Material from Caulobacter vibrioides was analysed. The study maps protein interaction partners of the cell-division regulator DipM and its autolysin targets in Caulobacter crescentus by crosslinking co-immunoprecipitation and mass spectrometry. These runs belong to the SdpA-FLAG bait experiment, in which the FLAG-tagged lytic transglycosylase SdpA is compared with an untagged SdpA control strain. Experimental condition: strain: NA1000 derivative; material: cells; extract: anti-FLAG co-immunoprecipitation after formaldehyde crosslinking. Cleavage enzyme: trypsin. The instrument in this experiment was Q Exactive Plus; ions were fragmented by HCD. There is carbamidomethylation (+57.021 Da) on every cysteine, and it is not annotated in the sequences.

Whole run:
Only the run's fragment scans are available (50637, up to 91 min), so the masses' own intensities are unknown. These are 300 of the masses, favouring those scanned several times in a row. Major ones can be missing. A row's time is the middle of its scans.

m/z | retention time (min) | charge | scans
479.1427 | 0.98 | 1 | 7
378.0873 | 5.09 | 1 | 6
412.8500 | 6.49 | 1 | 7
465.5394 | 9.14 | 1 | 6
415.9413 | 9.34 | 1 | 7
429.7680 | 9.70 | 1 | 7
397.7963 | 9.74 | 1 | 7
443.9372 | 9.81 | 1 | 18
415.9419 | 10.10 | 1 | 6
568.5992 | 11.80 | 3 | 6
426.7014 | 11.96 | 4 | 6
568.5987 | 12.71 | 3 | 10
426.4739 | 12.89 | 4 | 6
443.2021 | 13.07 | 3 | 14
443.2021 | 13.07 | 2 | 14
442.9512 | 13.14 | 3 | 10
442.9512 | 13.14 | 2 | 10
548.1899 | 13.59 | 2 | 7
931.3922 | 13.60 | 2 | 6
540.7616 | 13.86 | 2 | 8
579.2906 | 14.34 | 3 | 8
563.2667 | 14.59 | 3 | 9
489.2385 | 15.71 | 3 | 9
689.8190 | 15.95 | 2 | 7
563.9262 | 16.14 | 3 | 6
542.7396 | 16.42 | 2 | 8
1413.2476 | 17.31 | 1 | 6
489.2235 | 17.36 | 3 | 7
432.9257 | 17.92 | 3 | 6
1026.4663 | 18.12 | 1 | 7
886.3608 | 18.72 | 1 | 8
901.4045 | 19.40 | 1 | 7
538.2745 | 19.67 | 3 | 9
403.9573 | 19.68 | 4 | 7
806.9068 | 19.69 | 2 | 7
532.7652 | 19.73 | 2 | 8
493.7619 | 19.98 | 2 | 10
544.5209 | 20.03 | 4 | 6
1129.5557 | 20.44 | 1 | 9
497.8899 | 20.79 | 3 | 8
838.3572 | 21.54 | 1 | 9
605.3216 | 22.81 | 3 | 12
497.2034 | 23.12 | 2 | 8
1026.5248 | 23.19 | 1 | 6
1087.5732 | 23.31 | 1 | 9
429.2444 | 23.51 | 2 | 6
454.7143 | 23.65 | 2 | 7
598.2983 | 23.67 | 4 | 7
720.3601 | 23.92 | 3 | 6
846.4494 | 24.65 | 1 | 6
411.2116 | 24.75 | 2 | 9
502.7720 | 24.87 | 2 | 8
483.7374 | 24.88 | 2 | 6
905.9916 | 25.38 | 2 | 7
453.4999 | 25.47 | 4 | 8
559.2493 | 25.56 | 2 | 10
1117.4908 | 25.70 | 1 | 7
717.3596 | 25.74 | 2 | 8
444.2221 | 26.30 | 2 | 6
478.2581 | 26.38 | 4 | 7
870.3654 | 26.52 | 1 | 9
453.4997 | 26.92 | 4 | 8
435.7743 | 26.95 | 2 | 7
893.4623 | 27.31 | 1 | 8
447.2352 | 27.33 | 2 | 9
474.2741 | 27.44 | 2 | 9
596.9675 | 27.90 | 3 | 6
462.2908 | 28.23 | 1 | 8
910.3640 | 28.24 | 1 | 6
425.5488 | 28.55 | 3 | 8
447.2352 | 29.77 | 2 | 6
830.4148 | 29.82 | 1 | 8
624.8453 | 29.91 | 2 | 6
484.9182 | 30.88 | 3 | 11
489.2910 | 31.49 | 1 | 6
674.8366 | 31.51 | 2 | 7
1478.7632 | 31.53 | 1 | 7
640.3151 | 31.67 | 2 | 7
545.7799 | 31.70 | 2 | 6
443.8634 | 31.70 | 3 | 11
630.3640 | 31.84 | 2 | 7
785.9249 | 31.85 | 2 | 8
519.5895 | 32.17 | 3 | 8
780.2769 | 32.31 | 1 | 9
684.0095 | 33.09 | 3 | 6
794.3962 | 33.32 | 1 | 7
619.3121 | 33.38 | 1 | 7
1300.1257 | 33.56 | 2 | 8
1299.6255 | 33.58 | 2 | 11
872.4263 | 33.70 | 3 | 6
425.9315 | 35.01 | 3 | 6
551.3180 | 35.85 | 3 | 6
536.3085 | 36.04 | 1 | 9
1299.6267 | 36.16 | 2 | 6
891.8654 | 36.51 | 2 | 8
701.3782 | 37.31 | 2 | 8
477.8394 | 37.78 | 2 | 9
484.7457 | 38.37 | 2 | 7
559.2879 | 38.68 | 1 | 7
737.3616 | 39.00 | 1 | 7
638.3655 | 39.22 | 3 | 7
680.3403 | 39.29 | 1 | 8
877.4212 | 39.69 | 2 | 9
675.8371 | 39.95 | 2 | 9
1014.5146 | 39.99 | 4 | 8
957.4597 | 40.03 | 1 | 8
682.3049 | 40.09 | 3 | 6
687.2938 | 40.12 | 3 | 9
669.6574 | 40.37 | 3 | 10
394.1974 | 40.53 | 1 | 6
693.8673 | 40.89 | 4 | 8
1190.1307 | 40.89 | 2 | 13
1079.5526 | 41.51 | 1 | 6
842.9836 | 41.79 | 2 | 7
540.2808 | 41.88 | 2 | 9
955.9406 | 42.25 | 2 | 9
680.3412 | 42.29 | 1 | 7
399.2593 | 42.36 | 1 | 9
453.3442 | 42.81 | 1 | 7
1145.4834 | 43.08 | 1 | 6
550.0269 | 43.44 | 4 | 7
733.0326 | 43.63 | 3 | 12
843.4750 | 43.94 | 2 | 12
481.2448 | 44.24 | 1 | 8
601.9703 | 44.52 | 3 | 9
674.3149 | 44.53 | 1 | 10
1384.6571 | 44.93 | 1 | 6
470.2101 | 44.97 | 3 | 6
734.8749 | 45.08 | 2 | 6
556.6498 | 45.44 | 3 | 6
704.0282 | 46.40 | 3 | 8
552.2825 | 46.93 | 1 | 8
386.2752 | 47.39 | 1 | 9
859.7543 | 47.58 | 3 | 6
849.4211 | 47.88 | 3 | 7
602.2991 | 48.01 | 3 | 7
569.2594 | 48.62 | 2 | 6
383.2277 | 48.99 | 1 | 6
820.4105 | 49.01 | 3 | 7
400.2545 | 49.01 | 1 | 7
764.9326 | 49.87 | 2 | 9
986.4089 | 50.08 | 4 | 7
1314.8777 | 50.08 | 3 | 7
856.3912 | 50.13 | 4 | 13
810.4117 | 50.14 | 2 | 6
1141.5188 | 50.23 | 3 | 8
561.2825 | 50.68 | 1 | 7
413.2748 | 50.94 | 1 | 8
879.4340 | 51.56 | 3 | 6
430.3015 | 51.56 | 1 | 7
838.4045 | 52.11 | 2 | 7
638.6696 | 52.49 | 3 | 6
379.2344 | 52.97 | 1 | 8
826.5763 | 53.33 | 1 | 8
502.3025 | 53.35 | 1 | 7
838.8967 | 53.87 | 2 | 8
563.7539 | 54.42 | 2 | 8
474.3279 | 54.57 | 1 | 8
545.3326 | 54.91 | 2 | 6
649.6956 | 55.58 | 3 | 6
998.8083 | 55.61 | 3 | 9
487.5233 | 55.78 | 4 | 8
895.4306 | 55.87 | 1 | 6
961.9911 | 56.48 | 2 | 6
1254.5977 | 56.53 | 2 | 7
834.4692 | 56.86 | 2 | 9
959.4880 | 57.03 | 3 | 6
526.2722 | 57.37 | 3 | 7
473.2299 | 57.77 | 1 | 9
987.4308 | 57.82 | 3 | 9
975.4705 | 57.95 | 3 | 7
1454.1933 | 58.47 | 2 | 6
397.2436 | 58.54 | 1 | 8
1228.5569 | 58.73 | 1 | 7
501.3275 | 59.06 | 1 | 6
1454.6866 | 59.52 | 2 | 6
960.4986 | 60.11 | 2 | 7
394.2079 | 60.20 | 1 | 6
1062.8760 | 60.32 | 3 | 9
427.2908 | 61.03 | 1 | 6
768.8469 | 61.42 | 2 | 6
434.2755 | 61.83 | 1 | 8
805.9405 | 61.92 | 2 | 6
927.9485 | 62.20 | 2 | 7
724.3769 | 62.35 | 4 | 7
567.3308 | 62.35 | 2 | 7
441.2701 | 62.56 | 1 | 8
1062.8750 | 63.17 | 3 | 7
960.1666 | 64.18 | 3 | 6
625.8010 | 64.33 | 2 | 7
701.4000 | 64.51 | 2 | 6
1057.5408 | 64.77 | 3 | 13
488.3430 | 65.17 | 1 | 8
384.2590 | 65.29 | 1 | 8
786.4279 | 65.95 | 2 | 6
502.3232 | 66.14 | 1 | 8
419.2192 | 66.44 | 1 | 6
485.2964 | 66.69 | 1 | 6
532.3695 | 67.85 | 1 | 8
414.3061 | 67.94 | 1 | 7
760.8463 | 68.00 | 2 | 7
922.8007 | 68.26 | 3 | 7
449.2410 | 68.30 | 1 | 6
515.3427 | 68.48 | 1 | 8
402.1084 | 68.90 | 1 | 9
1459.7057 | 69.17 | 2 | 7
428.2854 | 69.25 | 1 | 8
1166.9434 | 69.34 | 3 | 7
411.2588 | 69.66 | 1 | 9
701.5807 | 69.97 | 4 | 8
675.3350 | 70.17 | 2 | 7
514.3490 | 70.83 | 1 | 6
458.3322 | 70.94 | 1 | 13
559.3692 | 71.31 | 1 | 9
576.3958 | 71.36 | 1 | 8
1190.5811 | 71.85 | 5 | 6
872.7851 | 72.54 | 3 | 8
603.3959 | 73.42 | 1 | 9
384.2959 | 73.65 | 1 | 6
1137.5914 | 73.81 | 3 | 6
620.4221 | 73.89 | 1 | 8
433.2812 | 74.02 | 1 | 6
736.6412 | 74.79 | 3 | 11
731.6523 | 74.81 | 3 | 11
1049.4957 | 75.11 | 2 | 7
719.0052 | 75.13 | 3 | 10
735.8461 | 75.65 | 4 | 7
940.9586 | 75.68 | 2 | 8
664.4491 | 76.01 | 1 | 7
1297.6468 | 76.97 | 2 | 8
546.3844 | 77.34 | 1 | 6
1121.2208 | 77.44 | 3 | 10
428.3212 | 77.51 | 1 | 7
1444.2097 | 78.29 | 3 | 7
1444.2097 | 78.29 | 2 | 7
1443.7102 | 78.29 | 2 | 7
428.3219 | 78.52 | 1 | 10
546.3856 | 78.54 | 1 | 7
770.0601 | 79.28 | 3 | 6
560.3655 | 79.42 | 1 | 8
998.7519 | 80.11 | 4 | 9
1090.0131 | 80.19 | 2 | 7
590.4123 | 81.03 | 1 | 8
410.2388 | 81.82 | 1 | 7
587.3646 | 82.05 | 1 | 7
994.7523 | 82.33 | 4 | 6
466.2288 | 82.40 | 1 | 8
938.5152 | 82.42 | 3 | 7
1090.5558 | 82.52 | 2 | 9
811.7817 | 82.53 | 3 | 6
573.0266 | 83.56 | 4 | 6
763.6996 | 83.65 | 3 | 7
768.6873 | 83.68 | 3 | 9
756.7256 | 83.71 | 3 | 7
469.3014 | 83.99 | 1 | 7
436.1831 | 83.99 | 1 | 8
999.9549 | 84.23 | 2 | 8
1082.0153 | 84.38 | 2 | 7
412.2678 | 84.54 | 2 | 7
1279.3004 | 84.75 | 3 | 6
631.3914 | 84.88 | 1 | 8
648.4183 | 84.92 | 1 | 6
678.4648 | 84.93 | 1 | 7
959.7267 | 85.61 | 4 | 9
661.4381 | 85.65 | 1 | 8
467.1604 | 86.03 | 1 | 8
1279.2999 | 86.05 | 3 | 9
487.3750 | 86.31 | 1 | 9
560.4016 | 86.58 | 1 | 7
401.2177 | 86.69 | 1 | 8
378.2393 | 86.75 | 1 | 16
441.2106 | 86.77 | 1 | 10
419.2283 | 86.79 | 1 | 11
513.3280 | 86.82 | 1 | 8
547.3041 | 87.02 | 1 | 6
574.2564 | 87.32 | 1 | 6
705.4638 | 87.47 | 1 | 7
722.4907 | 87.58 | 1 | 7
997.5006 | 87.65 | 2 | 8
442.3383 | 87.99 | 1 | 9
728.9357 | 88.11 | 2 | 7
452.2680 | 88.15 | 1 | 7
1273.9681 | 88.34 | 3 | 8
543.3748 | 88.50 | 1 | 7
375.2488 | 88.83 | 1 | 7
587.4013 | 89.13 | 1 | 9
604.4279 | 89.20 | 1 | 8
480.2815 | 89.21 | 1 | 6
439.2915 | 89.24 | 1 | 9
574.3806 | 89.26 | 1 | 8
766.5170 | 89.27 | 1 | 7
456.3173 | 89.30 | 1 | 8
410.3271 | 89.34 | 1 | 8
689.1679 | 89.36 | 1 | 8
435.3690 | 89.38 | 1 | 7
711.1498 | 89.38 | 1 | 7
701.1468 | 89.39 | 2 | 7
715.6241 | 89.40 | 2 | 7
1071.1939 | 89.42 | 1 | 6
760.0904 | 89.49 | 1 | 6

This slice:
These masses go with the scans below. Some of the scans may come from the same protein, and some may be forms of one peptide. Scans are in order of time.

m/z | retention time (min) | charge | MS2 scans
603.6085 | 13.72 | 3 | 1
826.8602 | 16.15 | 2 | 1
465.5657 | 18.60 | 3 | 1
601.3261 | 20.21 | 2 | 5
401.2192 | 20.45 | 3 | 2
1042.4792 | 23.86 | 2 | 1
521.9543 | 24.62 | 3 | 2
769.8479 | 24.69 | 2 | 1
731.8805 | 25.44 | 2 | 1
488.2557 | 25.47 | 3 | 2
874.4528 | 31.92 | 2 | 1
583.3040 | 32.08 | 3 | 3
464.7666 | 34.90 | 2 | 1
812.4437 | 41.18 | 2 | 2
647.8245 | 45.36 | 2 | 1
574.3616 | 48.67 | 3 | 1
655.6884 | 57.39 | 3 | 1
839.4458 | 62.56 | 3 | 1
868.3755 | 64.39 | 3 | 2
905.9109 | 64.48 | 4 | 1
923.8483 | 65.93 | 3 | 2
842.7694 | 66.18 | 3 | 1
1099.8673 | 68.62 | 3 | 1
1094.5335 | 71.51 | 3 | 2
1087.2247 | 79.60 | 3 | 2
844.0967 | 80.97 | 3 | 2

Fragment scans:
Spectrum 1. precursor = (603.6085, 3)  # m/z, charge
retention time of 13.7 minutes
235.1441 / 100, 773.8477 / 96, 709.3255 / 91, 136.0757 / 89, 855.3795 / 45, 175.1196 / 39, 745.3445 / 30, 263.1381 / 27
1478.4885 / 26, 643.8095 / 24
Top hit: VYEMCGHNVSETARR 0.90
Identified fragments: y1 = 175.12, y11 2+ = 643.81, y12 2+ = 709.33, y13 2+ = 773.85, y14 2+ = 855.38, b2 = 263.14, a2 = 235.14, immonium Y = 136.08

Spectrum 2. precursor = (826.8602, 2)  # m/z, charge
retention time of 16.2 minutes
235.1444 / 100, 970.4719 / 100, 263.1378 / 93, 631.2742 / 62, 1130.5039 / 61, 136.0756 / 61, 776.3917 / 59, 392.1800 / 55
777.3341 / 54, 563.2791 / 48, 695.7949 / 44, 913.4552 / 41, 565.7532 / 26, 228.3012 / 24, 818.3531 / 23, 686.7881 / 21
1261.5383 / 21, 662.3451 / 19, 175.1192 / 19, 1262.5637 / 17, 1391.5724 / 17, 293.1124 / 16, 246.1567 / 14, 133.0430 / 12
Compared with scan 1, this peptide measures about 156.10 Da lighter. Recurring here: that scan's b2 and y1. Moved by the same mass, divided by the ion's charge: scan 1's y11 2+ to 565.75 (y10 2+ here), y12 2+ to 631.27 (y11 2+ here), y13 2+ to 695.79 (y12 2+ here), y14 2+ to 777.33 (y13 2+ here).
Top hit: VYEMCGHNVSETAR 0.99
Identified fragments: y1 = 175.12, y2 = 246.16, y5 = 563.28, y6 = 662.35, y7 = 776.39, y8 = 913.46, y9 = 970.47, y10 = 1130.50, y10 2+ = 565.75, y11 = 1261.54, y11 2+ = 631.27, y12 2+ = 695.79, y13 2+ = 777.33, b2 = 263.14, b3 = 392.18, y12-H2O 2+ = 686.79, a2 = 235.14, prec-NH3 2+ = 818.35, int. YE = 293.11, immonium C(cam) = 133.04, immonium Y = 136.08

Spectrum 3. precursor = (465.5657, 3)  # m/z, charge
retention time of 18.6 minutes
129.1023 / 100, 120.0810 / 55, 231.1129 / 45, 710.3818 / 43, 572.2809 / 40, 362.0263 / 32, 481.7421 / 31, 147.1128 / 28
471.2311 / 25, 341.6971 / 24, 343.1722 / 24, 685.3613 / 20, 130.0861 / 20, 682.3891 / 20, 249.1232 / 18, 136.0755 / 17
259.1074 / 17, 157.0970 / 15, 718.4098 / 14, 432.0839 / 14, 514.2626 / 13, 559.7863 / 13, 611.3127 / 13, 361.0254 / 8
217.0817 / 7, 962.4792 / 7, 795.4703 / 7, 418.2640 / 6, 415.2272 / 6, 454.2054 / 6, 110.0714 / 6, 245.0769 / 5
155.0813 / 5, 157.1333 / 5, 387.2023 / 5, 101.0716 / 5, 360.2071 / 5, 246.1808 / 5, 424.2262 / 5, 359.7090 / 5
Top hit: EFGVDEN[Deamidated]GKATVK 0.95
Identified fragments: y1 = 147.11, y2 = 246.18, y4 = 418.26, y7 = 718.41, y7 2+ = 359.71, y8 2+ = 424.23, y9 = 962.48, y9 2+ = 481.74, y11 2+ = 559.79, y1-H2O = 129.10, y1-NH3 = 130.09, y8-H2O 2+ = 415.23, b2-H2O = 259.11, a2 = 249.12, immonium F = 120.08

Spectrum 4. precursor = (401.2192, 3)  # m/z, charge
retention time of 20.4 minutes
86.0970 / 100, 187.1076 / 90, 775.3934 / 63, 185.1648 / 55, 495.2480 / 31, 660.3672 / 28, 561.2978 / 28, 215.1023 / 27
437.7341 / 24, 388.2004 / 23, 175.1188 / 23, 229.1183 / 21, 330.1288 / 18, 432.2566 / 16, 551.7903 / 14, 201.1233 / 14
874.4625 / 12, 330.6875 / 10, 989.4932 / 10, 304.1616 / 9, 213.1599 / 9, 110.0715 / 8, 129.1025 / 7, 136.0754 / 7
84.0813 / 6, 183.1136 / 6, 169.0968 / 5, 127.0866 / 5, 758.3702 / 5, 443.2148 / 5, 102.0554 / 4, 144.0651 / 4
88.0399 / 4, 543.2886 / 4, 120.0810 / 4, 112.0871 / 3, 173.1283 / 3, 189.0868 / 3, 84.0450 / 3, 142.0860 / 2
Top hit: VLDVDVEKER 0.99
Identified fragments: y1 = 175.12, y2 = 304.16, y3 = 432.26, y4 = 561.30, y5 = 660.37, y5 2+ = 330.69, y6 = 775.39, y6 2+ = 388.20, y7 = 874.46, y7 2+ = 437.73, y8 = 989.49, y8 2+ = 495.25, y9 2+ = 551.79, b2 = 213.16, y4-H2O = 543.29, y6-NH3 = 758.37, a2 = 185.16, int. DV-CO = 187.11, int. LD-CO = 201.12, int. DV = 215.10, int. LD = 229.12, int. DVD = 330.13, int. LDVD = 443.21, immonium E-H2O = 84.05, immonium K-NH3 = 84.08, immonium L/I = 86.10, immonium D = 88.04, immonium E = 102.06, immonium R-NH3 = 112.09

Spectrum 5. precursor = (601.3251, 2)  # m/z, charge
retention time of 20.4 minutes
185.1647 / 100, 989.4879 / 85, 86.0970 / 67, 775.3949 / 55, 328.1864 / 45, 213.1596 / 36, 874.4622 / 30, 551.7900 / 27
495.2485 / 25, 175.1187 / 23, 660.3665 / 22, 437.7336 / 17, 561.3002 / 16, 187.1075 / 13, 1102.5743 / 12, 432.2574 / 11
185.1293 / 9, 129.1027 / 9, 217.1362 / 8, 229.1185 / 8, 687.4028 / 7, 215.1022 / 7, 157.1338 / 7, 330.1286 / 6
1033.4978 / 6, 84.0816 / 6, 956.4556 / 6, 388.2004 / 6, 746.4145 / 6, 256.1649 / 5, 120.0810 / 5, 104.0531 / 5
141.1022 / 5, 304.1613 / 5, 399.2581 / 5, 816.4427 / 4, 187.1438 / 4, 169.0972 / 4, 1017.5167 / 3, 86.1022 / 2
The same neutral mass as scan 4, at another charge and at about the same time. Recurring here: scan 4's y5, y6, y6 2+, y7, y7 2+, y8, y8 2+ and y9 2+.
Top hit: VLDVDVEKER 0.99
Identified fragments: y1 = 175.12, y2 = 304.16, y3 = 432.26, y4 = 561.30, y5 = 660.37, y6 = 775.39, y6 2+ = 388.20, y7 = 874.46, y7 2+ = 437.73, y8 = 989.49, y8 2+ = 495.25, y9 = 1102.57, y9 2+ = 551.79, b2 = 213.16, b3 = 328.19, a2 = 185.16, int. DV-CO = 187.11, int. DV = 215.10, int. LD = 229.12, int. DVD = 330.13, immonium K-NH3 = 84.08, immonium L/I = 86.10

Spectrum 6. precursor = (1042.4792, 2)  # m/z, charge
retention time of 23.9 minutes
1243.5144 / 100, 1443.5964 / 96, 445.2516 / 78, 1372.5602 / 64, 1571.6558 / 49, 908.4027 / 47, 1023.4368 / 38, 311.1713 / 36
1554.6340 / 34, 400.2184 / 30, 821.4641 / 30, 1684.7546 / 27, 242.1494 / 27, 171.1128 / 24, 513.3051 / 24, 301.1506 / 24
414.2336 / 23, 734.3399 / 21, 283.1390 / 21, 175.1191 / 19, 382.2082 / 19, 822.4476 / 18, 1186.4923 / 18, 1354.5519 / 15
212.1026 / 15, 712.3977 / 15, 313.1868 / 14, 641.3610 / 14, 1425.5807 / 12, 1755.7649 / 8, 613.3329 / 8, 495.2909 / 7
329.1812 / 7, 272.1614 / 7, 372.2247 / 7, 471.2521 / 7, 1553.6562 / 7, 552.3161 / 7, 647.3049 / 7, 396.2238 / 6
Top hit: VAASALQAEGYDSSSSDGNVR 0.99
Identified fragments: y1 = 175.12, y4 = 445.25, y6 = 647.30, y7 = 734.34, y9 = 908.40, y10 = 1023.44, y11 = 1186.49, y12 = 1243.51, y13 = 1372.56, y14 = 1443.60, y15 = 1571.66, y16 = 1684.75, y17 = 1755.76, b2 = 171.11, b3 = 242.15, b4 = 329.18, b5 = 400.22, b6 = 513.31, b7 = 641.36, b8 = 712.40, y13-H2O = 1354.55, y14-H2O = 1425.58, y15-H2O = 1553.66, y15-NH3 = 1554.63, b4-H2O = 311.17, b5-H2O = 382.21, b6-H2O = 495.29, a5 = 372.22, int. SAL = 272.16, int. AASA = 301.15, int. ALQ = 313.19

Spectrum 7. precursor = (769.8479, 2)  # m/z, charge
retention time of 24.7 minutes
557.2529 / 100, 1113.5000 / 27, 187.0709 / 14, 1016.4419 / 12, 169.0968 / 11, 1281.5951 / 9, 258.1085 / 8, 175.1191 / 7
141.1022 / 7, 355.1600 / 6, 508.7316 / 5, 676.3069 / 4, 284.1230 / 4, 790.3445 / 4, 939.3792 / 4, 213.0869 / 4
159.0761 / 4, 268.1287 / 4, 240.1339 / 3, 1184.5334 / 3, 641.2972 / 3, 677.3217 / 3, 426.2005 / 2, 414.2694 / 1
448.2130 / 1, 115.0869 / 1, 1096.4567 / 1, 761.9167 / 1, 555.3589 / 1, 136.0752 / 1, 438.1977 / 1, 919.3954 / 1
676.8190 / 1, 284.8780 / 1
Top hit: DAAPAPPENPMSADR 0.99
Identified fragments: y1 = 175.12, y4 = 448.21, y6 = 676.31, y7 = 790.34, y8 = 919.40, y9 = 1016.44, y9 2+ = 508.73, y10 = 1113.50, y10 2+ = 557.25, y11 = 1184.53, y12 = 1281.60, y12 2+ = 641.30, y13 2+ = 676.82, b2 = 187.07, b3 = 258.11, b4 = 355.16, b5 = 426.20, y10-NH3 = 1096.46, a2 = 159.08, int. AP-CO = 141.10, int. AP = 169.10, int. AAP = 240.13, int. PPEN = 438.20

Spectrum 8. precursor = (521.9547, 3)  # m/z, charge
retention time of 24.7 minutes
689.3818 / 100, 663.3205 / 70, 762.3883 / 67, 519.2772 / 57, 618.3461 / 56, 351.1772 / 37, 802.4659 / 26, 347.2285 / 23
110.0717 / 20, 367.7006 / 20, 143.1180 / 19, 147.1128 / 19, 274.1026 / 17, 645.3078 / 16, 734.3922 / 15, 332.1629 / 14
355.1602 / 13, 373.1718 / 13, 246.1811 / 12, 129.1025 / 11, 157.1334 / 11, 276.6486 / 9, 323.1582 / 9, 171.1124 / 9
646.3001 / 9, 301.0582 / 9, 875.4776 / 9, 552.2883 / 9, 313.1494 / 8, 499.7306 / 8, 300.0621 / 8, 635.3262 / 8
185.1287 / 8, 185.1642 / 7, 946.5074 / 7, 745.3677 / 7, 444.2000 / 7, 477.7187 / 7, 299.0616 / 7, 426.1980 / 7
Top hit: VNHPSQVLAVGDTVK 0.99
Identified fragments: y1 = 147.11, y2 = 246.18, y3 = 347.23, y5 = 519.28, y6 = 618.35, y7 = 689.38, y8 = 802.47, b3 = 351.18, b6 = 663.32, b6 2+ = 332.16, b7 = 762.39, b8 = 875.48, b9 = 946.51, y1-H2O = 129.10, b6-H2O = 645.31, b6-NH3 = 646.30, b6-H2O 2+ = 323.16, b7-NH3 = 745.37, a6 = 635.33, a7 = 734.39, int. AV-CO = 143.12, int. LA-CO = 157.13, int. AV = 171.11, int. LA = 185.13, int. GDT = 274.10, int. PSQ = 313.15, int. VGDT = 373.17, immonium H = 110.07

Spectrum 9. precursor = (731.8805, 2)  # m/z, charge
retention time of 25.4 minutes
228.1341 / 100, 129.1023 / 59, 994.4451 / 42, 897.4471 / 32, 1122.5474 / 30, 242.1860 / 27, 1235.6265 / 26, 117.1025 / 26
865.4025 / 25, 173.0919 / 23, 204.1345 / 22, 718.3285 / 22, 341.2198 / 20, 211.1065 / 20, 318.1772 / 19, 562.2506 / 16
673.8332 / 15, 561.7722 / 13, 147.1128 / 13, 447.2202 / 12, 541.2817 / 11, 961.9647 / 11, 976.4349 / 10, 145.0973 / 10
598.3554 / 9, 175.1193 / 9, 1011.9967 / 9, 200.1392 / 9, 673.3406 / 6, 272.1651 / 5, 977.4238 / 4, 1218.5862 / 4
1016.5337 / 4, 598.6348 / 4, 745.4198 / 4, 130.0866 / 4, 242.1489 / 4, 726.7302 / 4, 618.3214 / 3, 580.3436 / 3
Top hit: VQLKEFGVDENGK 0.99
Identified fragments: y1 = 147.11, y2 = 204.13, y3 = 318.18, y4 = 447.22, y5 = 562.25, y7 = 718.33, y8 = 865.40, y9 = 994.45, y10 = 1122.55, y10 2+ = 561.77, y11 = 1235.63, y11 2+ = 618.32, b2 = 228.13, b3 = 341.22, b5 = 598.36, b6 = 745.42, b9 = 1016.53, y1-H2O = 129.10, y1-NH3 = 130.09, y9-H2O = 976.43, y9-NH3 = 977.42, y11-NH3 = 1218.59, y12-H2O 2+ = 673.34, y12-NH3 2+ = 673.83, b2-NH3 = 211.11, b5-H2O = 580.34, a2 = 200.14, int. QL = 242.15, int. LK = 242.19

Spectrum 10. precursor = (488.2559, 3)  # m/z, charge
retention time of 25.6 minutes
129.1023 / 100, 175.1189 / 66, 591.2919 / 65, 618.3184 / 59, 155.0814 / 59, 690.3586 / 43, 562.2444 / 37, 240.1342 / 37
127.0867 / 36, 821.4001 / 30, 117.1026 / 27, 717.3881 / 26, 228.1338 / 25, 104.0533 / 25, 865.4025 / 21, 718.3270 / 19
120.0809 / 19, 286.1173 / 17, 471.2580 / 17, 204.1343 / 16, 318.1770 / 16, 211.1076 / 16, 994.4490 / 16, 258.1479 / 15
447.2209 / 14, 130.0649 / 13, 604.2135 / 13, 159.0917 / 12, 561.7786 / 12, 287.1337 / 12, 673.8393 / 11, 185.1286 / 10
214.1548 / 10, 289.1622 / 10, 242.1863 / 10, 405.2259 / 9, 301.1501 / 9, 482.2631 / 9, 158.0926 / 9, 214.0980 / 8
The same neutral mass as scan 9, at another charge and at about the same time. The peaks in common include scan 9's y3, y4, y5, y7, y8, y9, y10 2+ and y11 2+.
Top hit: VQLKEFGVDENGK 0.99
Identified fragments: y2 = 204.13, y3 = 318.18, y4 = 447.22, y5 = 562.24, y7 = 718.33, y8 = 865.40, y9 = 994.45, y10 2+ = 561.78, y11 2+ = 618.32, b2 = 228.13, y1-H2O = 129.10, y3-NH3 = 301.15, y12-NH3 2+ = 673.84, b2-NH3 = 211.11, immonium F = 120.08

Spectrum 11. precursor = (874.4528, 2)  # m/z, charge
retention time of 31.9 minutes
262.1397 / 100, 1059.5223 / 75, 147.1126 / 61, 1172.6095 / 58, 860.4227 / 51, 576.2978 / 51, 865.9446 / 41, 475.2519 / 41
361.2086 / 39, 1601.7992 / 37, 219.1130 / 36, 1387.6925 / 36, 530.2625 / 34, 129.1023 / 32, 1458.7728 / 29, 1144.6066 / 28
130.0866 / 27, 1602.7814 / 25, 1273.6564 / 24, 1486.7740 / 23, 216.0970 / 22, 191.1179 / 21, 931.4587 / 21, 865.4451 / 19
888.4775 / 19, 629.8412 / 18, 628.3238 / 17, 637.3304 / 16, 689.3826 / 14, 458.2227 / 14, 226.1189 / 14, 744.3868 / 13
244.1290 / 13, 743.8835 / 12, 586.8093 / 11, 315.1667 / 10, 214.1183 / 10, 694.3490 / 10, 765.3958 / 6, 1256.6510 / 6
Top hit: FAVGDRVDAQITNVDK 0.99
Identified fragments: y1 = 147.11, y2 = 262.14, y3 = 361.21, y4 = 475.25, y5 = 576.30, y6 = 689.38, y8 = 888.48, y11 2+ = 629.84, y14 2+ = 765.40, b2 = 219.11, b8 = 860.42, b9 = 931.46, b10 = 1059.52, b10 2+ = 530.26, b11 = 1172.61, b11 2+ = 586.81, b12 = 1273.66, b12 2+ = 637.33, b13 = 1387.69, b13 2+ = 694.35, b14 = 1486.77, b14 2+ = 743.88, b15 = 1601.80, y1-H2O = 129.10, y1-NH3 = 130.09, y2-H2O = 244.13, y4-NH3 = 458.22, b6-H2O = 628.32, a2 = 191.12, a11 = 1144.61, a14 = 1458.77, prec-H2O 2+ = 865.45, prec-NH3 2+ = 865.94, int. NV = 214.12, int. TN = 216.10, int. TNV = 315.17, b14 2+ M+1 = 744.39

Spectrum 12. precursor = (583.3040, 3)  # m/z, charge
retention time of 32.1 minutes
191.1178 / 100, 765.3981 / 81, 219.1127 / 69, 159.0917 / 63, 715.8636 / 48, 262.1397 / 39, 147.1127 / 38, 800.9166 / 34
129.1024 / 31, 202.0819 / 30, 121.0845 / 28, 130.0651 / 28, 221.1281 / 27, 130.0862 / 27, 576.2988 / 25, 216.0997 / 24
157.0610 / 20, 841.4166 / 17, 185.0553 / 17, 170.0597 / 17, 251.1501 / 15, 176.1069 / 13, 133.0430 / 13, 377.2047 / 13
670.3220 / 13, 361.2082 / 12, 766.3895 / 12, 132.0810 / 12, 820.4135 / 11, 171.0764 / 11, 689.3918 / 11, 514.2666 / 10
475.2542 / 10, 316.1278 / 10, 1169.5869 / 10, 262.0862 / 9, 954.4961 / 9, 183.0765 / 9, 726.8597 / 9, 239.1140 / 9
The same neutral mass as scan 11, at another charge and at about the same time. The peaks in common include scan 11's b2, y1, y2, y3, y4, y5 and y14 2+.
Top hit: FAVGDRVDAQITNVDK 0.99
Identified fragments: y1 = 147.11, y2 = 262.14, y3 = 361.21, y4 = 475.25, y5 = 576.30, y13 2+ = 715.86, y14 2+ = 765.40, y15 2+ = 800.92, b2 = 219.11, y1-H2O = 129.10, y1-NH3 = 130.09, a2 = 191.12, int. TN = 216.10

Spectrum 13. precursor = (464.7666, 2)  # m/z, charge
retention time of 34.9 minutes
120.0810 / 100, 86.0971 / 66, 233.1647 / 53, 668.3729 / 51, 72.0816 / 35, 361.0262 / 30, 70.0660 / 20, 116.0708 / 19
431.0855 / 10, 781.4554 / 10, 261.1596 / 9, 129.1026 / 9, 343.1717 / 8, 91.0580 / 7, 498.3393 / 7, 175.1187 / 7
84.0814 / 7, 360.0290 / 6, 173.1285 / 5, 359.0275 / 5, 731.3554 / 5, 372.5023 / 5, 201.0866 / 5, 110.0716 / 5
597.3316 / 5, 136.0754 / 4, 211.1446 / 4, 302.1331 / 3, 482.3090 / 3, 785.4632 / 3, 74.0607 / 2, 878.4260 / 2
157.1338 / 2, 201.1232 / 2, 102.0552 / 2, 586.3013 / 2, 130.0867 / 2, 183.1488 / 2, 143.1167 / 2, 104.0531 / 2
Top hit: FLADRPLP 0.99
Identified fragments: y1 = 116.07, y4 = 482.31, y5 = 597.33, y6 = 668.37, y7 = 781.46, b2 = 261.16, y2-H2O = 211.14, b5-NH3 = 586.30, a2 = 233.16, int. ADR = 343.17, immonium P = 70.07, immonium L/I = 86.10, immonium F = 120.08

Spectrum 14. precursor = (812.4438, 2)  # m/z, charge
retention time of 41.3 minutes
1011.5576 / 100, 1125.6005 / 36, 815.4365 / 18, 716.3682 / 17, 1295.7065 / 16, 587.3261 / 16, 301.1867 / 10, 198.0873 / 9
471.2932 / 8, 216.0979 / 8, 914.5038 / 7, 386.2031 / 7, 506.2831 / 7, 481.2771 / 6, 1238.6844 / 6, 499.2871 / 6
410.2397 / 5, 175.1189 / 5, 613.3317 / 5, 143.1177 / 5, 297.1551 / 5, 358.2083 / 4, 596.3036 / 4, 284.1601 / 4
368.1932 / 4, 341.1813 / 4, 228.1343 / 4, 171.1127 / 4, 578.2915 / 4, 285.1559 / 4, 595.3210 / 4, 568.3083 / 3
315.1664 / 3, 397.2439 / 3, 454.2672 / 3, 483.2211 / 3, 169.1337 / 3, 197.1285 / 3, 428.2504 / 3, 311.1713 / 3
Top hit: ASGLGLNPVVEGQNLR 0.99
Identified fragments: y1 = 175.12, y5 = 587.33, y6 = 716.37, y7 = 815.44, y8 = 914.50, y9 = 1011.56, y9 2+ = 506.28, y10 = 1125.60, y11 = 1238.68, y12 = 1295.71, b3 = 216.10, b5 = 386.20, b6 = 499.29, b7 = 613.33, b3-H2O = 198.09, b4-H2O = 311.17, b5-H2O = 368.19, b6-H2O = 481.28, b7-H2O = 595.32, b7-NH3 = 596.30, a5 = 358.21, a6 = 471.29, int. GL-CO = 143.12, int. PV-CO = 169.13, int. GL = 171.11, int. PV = 197.13, int. LN = 228.13, int. GLN = 285.16, int. SGLG = 315.17, int. NPVV = 410.24

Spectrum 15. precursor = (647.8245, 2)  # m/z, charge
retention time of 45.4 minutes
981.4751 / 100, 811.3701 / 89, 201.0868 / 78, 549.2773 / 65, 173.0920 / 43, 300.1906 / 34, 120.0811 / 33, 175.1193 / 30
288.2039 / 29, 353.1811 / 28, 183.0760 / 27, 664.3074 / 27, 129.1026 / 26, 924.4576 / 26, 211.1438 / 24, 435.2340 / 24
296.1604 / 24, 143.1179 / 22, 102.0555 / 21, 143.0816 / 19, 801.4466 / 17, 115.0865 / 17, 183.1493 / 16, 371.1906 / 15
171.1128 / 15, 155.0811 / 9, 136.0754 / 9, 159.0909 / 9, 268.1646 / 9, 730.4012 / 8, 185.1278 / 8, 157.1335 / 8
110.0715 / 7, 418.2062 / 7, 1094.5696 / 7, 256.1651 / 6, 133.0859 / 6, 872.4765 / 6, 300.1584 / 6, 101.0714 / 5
Top hit: EAIGLFDNPYR 0.99
Identified fragments: y1 = 175.12, y3 = 435.23, y4 = 549.28, y5 = 664.31, y6 = 811.37, y7 = 924.46, y8 = 981.48, y9 = 1094.57, b2 = 201.09, b4 = 371.19, y3-NH3 = 418.21, b2-H2O = 183.08, b3-H2O = 296.16, b4-H2O = 353.18, a1 = 102.06, a2 = 173.09, int. IG-CO = 143.12, int. AI-CO = 157.13, int. IG = 171.11, int. AI = 185.13, immonium F = 120.08, immonium Y = 136.08

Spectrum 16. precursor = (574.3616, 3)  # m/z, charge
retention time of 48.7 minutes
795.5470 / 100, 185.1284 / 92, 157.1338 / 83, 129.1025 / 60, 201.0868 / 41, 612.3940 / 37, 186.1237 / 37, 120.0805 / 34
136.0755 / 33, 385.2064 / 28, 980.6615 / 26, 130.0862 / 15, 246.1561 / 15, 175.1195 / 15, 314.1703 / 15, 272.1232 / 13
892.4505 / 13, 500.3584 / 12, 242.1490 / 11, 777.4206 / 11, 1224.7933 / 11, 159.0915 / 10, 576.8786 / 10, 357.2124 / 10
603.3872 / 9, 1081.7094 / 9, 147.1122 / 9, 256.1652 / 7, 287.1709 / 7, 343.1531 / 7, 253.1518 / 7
Top hit: LAEAIAATGKPVVVLLR 0.99
Identified fragments: y1 = 175.12, y4 = 500.36, y7 = 795.55, y9 = 980.66, y10 = 1081.71, y11 2+ = 576.88, y12 2+ = 612.39, b2 = 185.13, b3 = 314.17, b4 = 385.21, y12-H2O 2+ = 603.39, a2 = 157.13, a4 = 357.21, int. GK = 186.12, int. AE = 201.09, int. AIA = 256.17, int. AEA = 272.12, int. TGK = 287.17

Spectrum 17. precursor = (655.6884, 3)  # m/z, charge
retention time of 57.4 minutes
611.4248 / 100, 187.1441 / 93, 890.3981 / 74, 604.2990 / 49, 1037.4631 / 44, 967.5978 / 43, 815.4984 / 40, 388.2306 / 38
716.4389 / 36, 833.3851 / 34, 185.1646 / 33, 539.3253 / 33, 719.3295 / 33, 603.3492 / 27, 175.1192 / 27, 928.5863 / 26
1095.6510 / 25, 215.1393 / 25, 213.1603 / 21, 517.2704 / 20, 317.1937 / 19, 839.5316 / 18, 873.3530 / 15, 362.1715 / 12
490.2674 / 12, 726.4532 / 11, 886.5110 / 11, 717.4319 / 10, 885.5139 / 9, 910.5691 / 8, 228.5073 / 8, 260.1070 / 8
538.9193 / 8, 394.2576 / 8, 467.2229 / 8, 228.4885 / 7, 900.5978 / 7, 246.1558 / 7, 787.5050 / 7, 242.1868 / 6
Top hit: LVLKDFVIFGNDSEAAAR 0.99
Identified fragments: y1 = 175.12, y2 = 246.16, y3 = 317.19, y4 = 388.23, y5 = 517.27, y6 = 604.30, y7 = 719.33, y8 = 833.39, y9 = 890.40, y10 = 1037.46, b2 = 213.16, b6 = 716.44, b7 = 815.50, b8 = 928.59, b8-H2O = 910.57, a2 = 185.16, a7 = 787.51, a8 = 900.60, int. LK = 242.19, int. DFV = 362.17, int. KDFV = 490.27
Apparently also in the isolation window: TIQGALDPLLLR (2+), giving b2 = 215.14, y5 = 611.42, y6 = 726.45, y7 = 839.53, y9 = 967.60, y10 = 1095.65

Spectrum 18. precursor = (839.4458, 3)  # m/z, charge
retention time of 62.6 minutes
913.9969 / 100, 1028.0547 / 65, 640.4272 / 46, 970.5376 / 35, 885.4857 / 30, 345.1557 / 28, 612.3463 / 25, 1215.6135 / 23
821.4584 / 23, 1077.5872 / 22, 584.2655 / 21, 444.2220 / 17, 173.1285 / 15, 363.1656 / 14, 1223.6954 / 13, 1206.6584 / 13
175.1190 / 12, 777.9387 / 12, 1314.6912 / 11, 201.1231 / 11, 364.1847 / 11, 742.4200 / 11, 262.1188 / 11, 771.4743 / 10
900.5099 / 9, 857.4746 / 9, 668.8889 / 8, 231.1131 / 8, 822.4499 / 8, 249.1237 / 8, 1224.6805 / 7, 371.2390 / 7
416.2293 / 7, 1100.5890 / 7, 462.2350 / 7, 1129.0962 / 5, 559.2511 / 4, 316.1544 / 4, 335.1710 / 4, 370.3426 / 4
Top hit: GGFTVDLGGASAFLPGSQVDIRPVR 0.99
Identified fragments: y1 = 175.12, y3 = 371.24, y5 = 640.43, y11 = 1223.70, y11 2+ = 612.35, y12 2+ = 668.89, y13 2+ = 742.42, y14 2+ = 777.94, y15 2+ = 821.46, y17 2+ = 885.49, y18 2+ = 914.00, y19 2+ = 970.54, y20 2+ = 1028.05, y21 2+ = 1077.59, b3 = 262.12, b4 = 363.17, b5 = 462.24, y11-NH3 = 1206.66, b4-H2O = 345.16, b5-H2O = 444.22, b6-H2O = 559.25, a4 = 335.17, int. FT-H2O = 231.11, int. FT = 249.12, int. PGSQVD = 584.27
Apparently also in the isolation window: SLYVDEAEVEAAILR (2+), giving b2 = 201.12, b3 = 364.18, y7 = 771.47, y8 = 900.51, y10 = 1100.59, y11 = 1215.61, y12 = 1314.69

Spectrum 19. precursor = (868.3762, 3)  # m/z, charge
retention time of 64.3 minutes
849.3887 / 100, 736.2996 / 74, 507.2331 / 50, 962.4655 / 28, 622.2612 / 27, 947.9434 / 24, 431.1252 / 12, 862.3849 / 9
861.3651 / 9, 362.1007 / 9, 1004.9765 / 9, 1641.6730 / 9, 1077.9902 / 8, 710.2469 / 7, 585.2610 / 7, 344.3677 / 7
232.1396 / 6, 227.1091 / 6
Top hit: DDMSFNPTRDDFEALLNDSMGGR 0.90
Identified fragments: y2 = 232.14, y5 = 507.23, y6 = 622.26, y7 = 736.30, y8 = 849.39, y9 = 962.47, y19 2+ = 1077.99, b3 = 362.10, b6 = 710.25, b14 = 1641.67, b4-H2O = 431.13, prec-H2O 3+ = 862.38, int. PTRDD = 585.26

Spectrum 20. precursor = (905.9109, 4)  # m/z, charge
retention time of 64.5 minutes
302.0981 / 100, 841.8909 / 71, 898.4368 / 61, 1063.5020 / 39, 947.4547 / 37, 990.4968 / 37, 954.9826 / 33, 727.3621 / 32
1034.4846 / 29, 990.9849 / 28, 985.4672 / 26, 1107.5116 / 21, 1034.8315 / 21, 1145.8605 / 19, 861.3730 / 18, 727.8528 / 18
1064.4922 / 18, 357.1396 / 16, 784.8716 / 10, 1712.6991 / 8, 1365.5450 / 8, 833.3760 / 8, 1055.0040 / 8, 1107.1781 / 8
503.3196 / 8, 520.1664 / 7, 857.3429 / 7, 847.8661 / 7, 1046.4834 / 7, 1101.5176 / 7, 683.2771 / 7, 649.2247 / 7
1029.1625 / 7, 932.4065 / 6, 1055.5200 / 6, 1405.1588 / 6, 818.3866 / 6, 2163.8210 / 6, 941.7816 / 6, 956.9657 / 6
Top hit: ADDMSFNPTRDDFEALLNDSMGGRDFAEGTVVK 0.90
Identified fragments: y5 = 503.32, y14 2+ = 727.36, y15 2+ = 784.87, y16 2+ = 841.89, y17 2+ = 898.44, y18 2+ = 954.98, y19 2+ = 990.50, y20 2+ = 1055.00, y26 3+ = 947.45, y27 3+ = 985.47, y28 3+ = 1034.48, y29 3+ = 1063.50, y30 3+ = 1107.18, b3 = 302.10, b5 = 520.17, b12 = 1365.55, b12 2+ = 683.28, b15 = 1712.70, y16-NH3 2+ = 833.38, b6-H2O = 649.22, y30 3+ M+1 = 1107.51

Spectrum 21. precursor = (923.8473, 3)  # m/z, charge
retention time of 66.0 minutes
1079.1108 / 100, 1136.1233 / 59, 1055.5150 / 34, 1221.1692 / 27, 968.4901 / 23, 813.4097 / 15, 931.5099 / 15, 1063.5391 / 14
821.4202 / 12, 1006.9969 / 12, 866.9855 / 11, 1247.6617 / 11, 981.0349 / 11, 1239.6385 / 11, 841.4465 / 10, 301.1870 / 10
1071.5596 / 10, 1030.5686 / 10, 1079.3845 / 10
Top hit: ASGLGLNPVVEGQNLRIPIPPLTEER 0.90
Identified fragments: y7 = 841.45, y15 2+ = 866.99, y16 2+ = 931.51, y17 2+ = 981.03, y18 2+ = 1030.57, y19 2+ = 1079.11, y20 2+ = 1136.12, y22 2+ = 1221.17

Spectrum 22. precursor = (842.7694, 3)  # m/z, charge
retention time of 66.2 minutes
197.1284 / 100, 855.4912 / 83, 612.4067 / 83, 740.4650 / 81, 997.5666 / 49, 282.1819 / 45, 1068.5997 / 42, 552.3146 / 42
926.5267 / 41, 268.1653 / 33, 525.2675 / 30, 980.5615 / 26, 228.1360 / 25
Top hit: VQGPAVTDFMDTPVAAADGAPLALAK 0.90
Identified fragments: y6 = 612.41, y8 = 740.47, y9 = 855.49, y10 = 926.53, y11 = 997.57, y12 = 1068.60, b2 = 228.14, b6 = 552.31, int. PV = 197.13, int. PAV = 268.17, int. APL = 282.18, int. PVAAAD = 525.27

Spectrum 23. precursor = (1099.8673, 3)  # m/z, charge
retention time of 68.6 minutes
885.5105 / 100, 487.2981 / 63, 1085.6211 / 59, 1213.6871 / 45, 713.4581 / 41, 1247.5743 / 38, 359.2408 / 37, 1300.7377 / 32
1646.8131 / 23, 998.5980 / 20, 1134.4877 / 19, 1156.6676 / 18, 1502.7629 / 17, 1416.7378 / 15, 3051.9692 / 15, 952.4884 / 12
Top hit: SLEM[Oxidation]AEEKEAIEQFGSSDSGASLGDILGAALR 0.90
Identified fragments: y3 = 359.24, y5 = 487.30, y7 = 713.46, y9 = 885.51, y10 = 998.60, y11 = 1085.62, y12 = 1156.67, y13 = 1213.69, y14 = 1300.74, y16 = 1502.76, y18 = 1646.81, b10 = 1134.49, b11 = 1247.57, y20-H2O 2+ = 952.49

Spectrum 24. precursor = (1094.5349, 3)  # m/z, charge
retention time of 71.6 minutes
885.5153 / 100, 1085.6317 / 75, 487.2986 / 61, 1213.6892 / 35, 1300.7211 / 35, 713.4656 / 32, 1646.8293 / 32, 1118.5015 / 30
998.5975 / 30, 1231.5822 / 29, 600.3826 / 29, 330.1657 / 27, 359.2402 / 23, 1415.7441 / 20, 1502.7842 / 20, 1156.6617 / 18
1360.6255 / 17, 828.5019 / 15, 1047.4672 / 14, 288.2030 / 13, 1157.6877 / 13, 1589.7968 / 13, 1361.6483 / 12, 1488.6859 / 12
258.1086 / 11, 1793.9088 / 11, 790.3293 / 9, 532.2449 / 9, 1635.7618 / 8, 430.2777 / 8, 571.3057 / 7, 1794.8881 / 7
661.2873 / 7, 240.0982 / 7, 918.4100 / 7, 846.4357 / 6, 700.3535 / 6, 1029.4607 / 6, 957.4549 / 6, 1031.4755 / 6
Against scan 23, the neutral mass is about 16.00 Da lighter. The peaks in common include that scan's y9, y10, y11, y12, y13, y14, y16 and y18. Shifted by that mass: that scan's b10 to 1118.50, b11 to 1231.58.
Top hit: SLEMAEEKEAIEQFGSSDSGASLGDILGAALR 0.99
Identified fragments: y2 = 288.20, y3 = 359.24, y4 = 430.28, y5 = 487.30, y6 = 600.38, y7 = 713.47, y8 = 828.50, y9 = 885.52, y10 = 998.60, y11 = 1085.63, y12 = 1156.66, y13 = 1213.69, y14 = 1300.72, y15 = 1415.74, y16 = 1502.78, y17 = 1589.80, y18 = 1646.83, y19 = 1793.91, b3 = 330.17, b5 = 532.24, b6 = 661.29, b7 = 790.33, b9 = 1047.47, b10 = 1118.50, b11 = 1231.58, b12 = 1360.63, b13 = 1488.69, b14 = 1635.76, b9-H2O = 1029.46, int. EQ-H2O = 240.10, int. EQ = 258.11

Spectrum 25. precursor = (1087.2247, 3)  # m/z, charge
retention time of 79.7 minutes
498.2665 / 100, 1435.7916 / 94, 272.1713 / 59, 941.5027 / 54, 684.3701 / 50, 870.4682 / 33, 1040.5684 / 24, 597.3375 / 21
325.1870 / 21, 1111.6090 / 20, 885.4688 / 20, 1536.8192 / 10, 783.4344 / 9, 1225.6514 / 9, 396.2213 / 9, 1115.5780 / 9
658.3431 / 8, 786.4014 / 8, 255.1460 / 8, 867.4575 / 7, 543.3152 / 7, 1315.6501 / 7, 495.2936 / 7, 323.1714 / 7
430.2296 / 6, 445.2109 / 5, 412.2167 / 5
Top hit: ASASLLDQVMVEAYGSTTPLNAVASVSVPEPR 0.99
Identified fragments: y2 = 272.17, y4 = 498.27, y5 = 597.34, y6 = 684.37, y7 = 783.43, y8 = 870.47, y9 = 941.50, y10 = 1040.57, y11 = 1111.61, y12 = 1225.65, y14 = 1435.79, y15 = 1536.82, b5 = 430.23, b6 = 543.32, b7 = 658.34, b8 = 786.40, b9 = 885.47, b11 = 1115.58, b13 = 1315.65, y2-NH3 = 255.15, b5-H2O = 412.22, b9-H2O = 867.46, int. PLN = 325.19, int. PLNA = 396.22, int. PLNAV = 495.29

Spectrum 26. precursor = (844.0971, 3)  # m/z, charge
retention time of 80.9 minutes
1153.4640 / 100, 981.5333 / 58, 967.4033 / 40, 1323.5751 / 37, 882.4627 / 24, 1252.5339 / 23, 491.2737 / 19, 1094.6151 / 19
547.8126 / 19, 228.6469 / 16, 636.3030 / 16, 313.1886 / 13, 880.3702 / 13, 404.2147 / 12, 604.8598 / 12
Top hit: AVAAAQAADIVLLAVGESEDMTGEAK 0.90
Identified fragments: y4 = 404.21, y6 = 636.30, y8 = 880.37, y9 = 967.40, y11 = 1153.46, y12 = 1252.53, y13 = 1323.58, b4 = 313.19, b10 = 882.46, b11 = 981.53, b12 = 1094.62

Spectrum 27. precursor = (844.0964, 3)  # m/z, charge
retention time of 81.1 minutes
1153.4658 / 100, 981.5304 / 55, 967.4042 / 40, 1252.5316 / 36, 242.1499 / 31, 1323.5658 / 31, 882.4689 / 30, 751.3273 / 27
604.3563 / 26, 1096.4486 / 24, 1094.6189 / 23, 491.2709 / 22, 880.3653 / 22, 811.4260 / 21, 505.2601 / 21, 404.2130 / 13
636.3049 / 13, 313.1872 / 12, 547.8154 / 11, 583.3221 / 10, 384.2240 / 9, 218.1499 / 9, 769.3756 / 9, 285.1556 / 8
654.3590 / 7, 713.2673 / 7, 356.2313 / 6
Same precursor as scan 26 and at about the same time. The peaks in common include that scan's b12, y4, y6, y8, y9, y11, y12 and y13.
Top hit: AVAAAQAADIVLLAVGESEDMTGEAK 0.99
Identified fragments: y2 = 218.15, y4 = 404.21, y5 = 505.26, y6 = 636.30, y7 = 751.33, y8 = 880.37, y9 = 967.40, y10 = 1096.45, y11 = 1153.47, y12 = 1252.53, y13 = 1323.57, b3 = 242.15, b4 = 313.19, b5 = 384.22, b7 = 583.32, b8 = 654.36, b9 = 769.38, b10 = 882.47, b11 = 981.53, b12 = 1094.62, a5 = 356.23

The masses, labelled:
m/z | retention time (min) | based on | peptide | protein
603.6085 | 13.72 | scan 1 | VYEMCGHNVSETARR | spdR
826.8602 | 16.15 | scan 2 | VYEMCGHNVSETAR | spdR
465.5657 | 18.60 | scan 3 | EFGVDEN[Deamidated]GKATVK | 30S ribosomal protein S1 (A0A0H3CCW5)
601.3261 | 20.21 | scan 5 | VLDVDVEKER | 30S ribosomal protein S1 (A0A0H3CCW5)
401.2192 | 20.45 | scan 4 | VLDVDVEKER | 30S ribosomal protein S1 (A0A0H3CCW5)
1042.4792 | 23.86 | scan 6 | VAASALQAEGYDSSSSDGNVR | Glycosyltransferase family 1 protein (A0A0H3J1H3)
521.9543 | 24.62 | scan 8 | VNHPSQVLAVGDTVK | 30S ribosomal protein S1 (A0A0H3CCW5)
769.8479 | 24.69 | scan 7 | DAAPAPPENPMSADR | spdR
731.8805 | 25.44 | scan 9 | VQLKEFGVDENGK | 30S ribosomal protein S1 (A0A0H3CCW5)
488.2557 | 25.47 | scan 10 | VQLKEFGVDENGK | 30S ribosomal protein S1 (A0A0H3CCW5)
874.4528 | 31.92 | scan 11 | FAVGDRVDAQITNVDK | 30S ribosomal protein S1 (A0A0H3CCW5)
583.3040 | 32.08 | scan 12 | FAVGDRVDAQITNVDK | 30S ribosomal protein S1 (A0A0H3CCW5)
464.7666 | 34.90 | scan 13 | FLADRPLP | Glycosyltransferase family 1 protein (A0A0H3J1H3)
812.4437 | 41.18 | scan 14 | ASGLGLNPVVEGQNLR | frr
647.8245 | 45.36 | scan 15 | EAIGLFDNPYR | beta-glucosidase (A0A0H3C5R6)
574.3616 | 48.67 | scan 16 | LAEAIAATGKPVVVLLR | beta-glucosidase (A0A0H3C5R6)
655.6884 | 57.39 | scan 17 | LVLKDFVIFGNDSEAAAR | Outer membrane protein (A0A0H3C8M2)
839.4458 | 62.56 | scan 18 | GGFTVDLGGASAFLPGSQVDIRPVR | 30S ribosomal protein S1 (A0A0H3CCW5)
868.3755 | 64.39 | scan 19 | DDMSFNPTRDDFEALLNDSMGGR | 30S ribosomal protein S1 (A0A0H3CCW5)
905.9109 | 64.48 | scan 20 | ADDMSFNPTRDDFEALLNDSMGGRDFAEGTVVK | 30S ribosomal protein S1 (A0A0H3CCW5)
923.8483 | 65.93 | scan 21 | ASGLGLNPVVEGQNLRIPIPPLTEER | frr
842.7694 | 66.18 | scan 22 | VQGPAVTDFMDTPVAAADGAPLALAK | Uncharacterized protein (A0A0H3C7N4)
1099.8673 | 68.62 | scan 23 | SLEM[Oxidation]AEEKEAIEQFGSSDSGASLGDILGAALR | 30S ribosomal protein S1 (A0A0H3CCW5)
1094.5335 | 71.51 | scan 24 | SLEMAEEKEAIEQFGSSDSGASLGDILGAALR | 30S ribosomal protein S1 (A0A0H3CCW5)
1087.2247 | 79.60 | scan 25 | ASASLLDQVMVEAYGSTTPLNAVASVSVPEPR | frr
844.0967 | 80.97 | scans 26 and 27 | AVAAAQAADIVLLAVGESEDMTGEAK | beta-glucosidase (A0A0H3C5R6)

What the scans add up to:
- Scans 1, 2 and 7: 3 peptides of Two-component receiver protein SpdR (spdR, A0A0H3C6B9). These scans cover residues 130-144 and 153-167 of its 185 residues.
- Scans 3, 4, 5, 8, 9, 10, 11, 12, 18, 19, 20, 23 and 24: 9 peptides of 30S ribosomal protein S1 (CCNA_03702, A0A0H3CCW5). These scans cover residues 2-34, 57-73, 128-152, 238-252, 429-438, 506-521 and 532-563 of its 569 residues.
- Scans 6 and 13: 2 peptides of Glycosyltransferase family 1 protein (CCNA_03922, A0A0H3J1H3). These scans cover residues 217-224 and 226-246 of its 353 residues.
- Scans 14, 21 and 25: 3 peptides of Ribosome-recycling factor (frr, B8GWS0). These scans cover residues 35-66 and 87-112 of its 188 residues.
- Scans 15, 16, 26 and 27: 3 peptides of beta-glucosidase (CCNA_01162, A0A0H3C5R6). These scans cover residues 371-381, 491-516 and 530-546 of its 767 residues.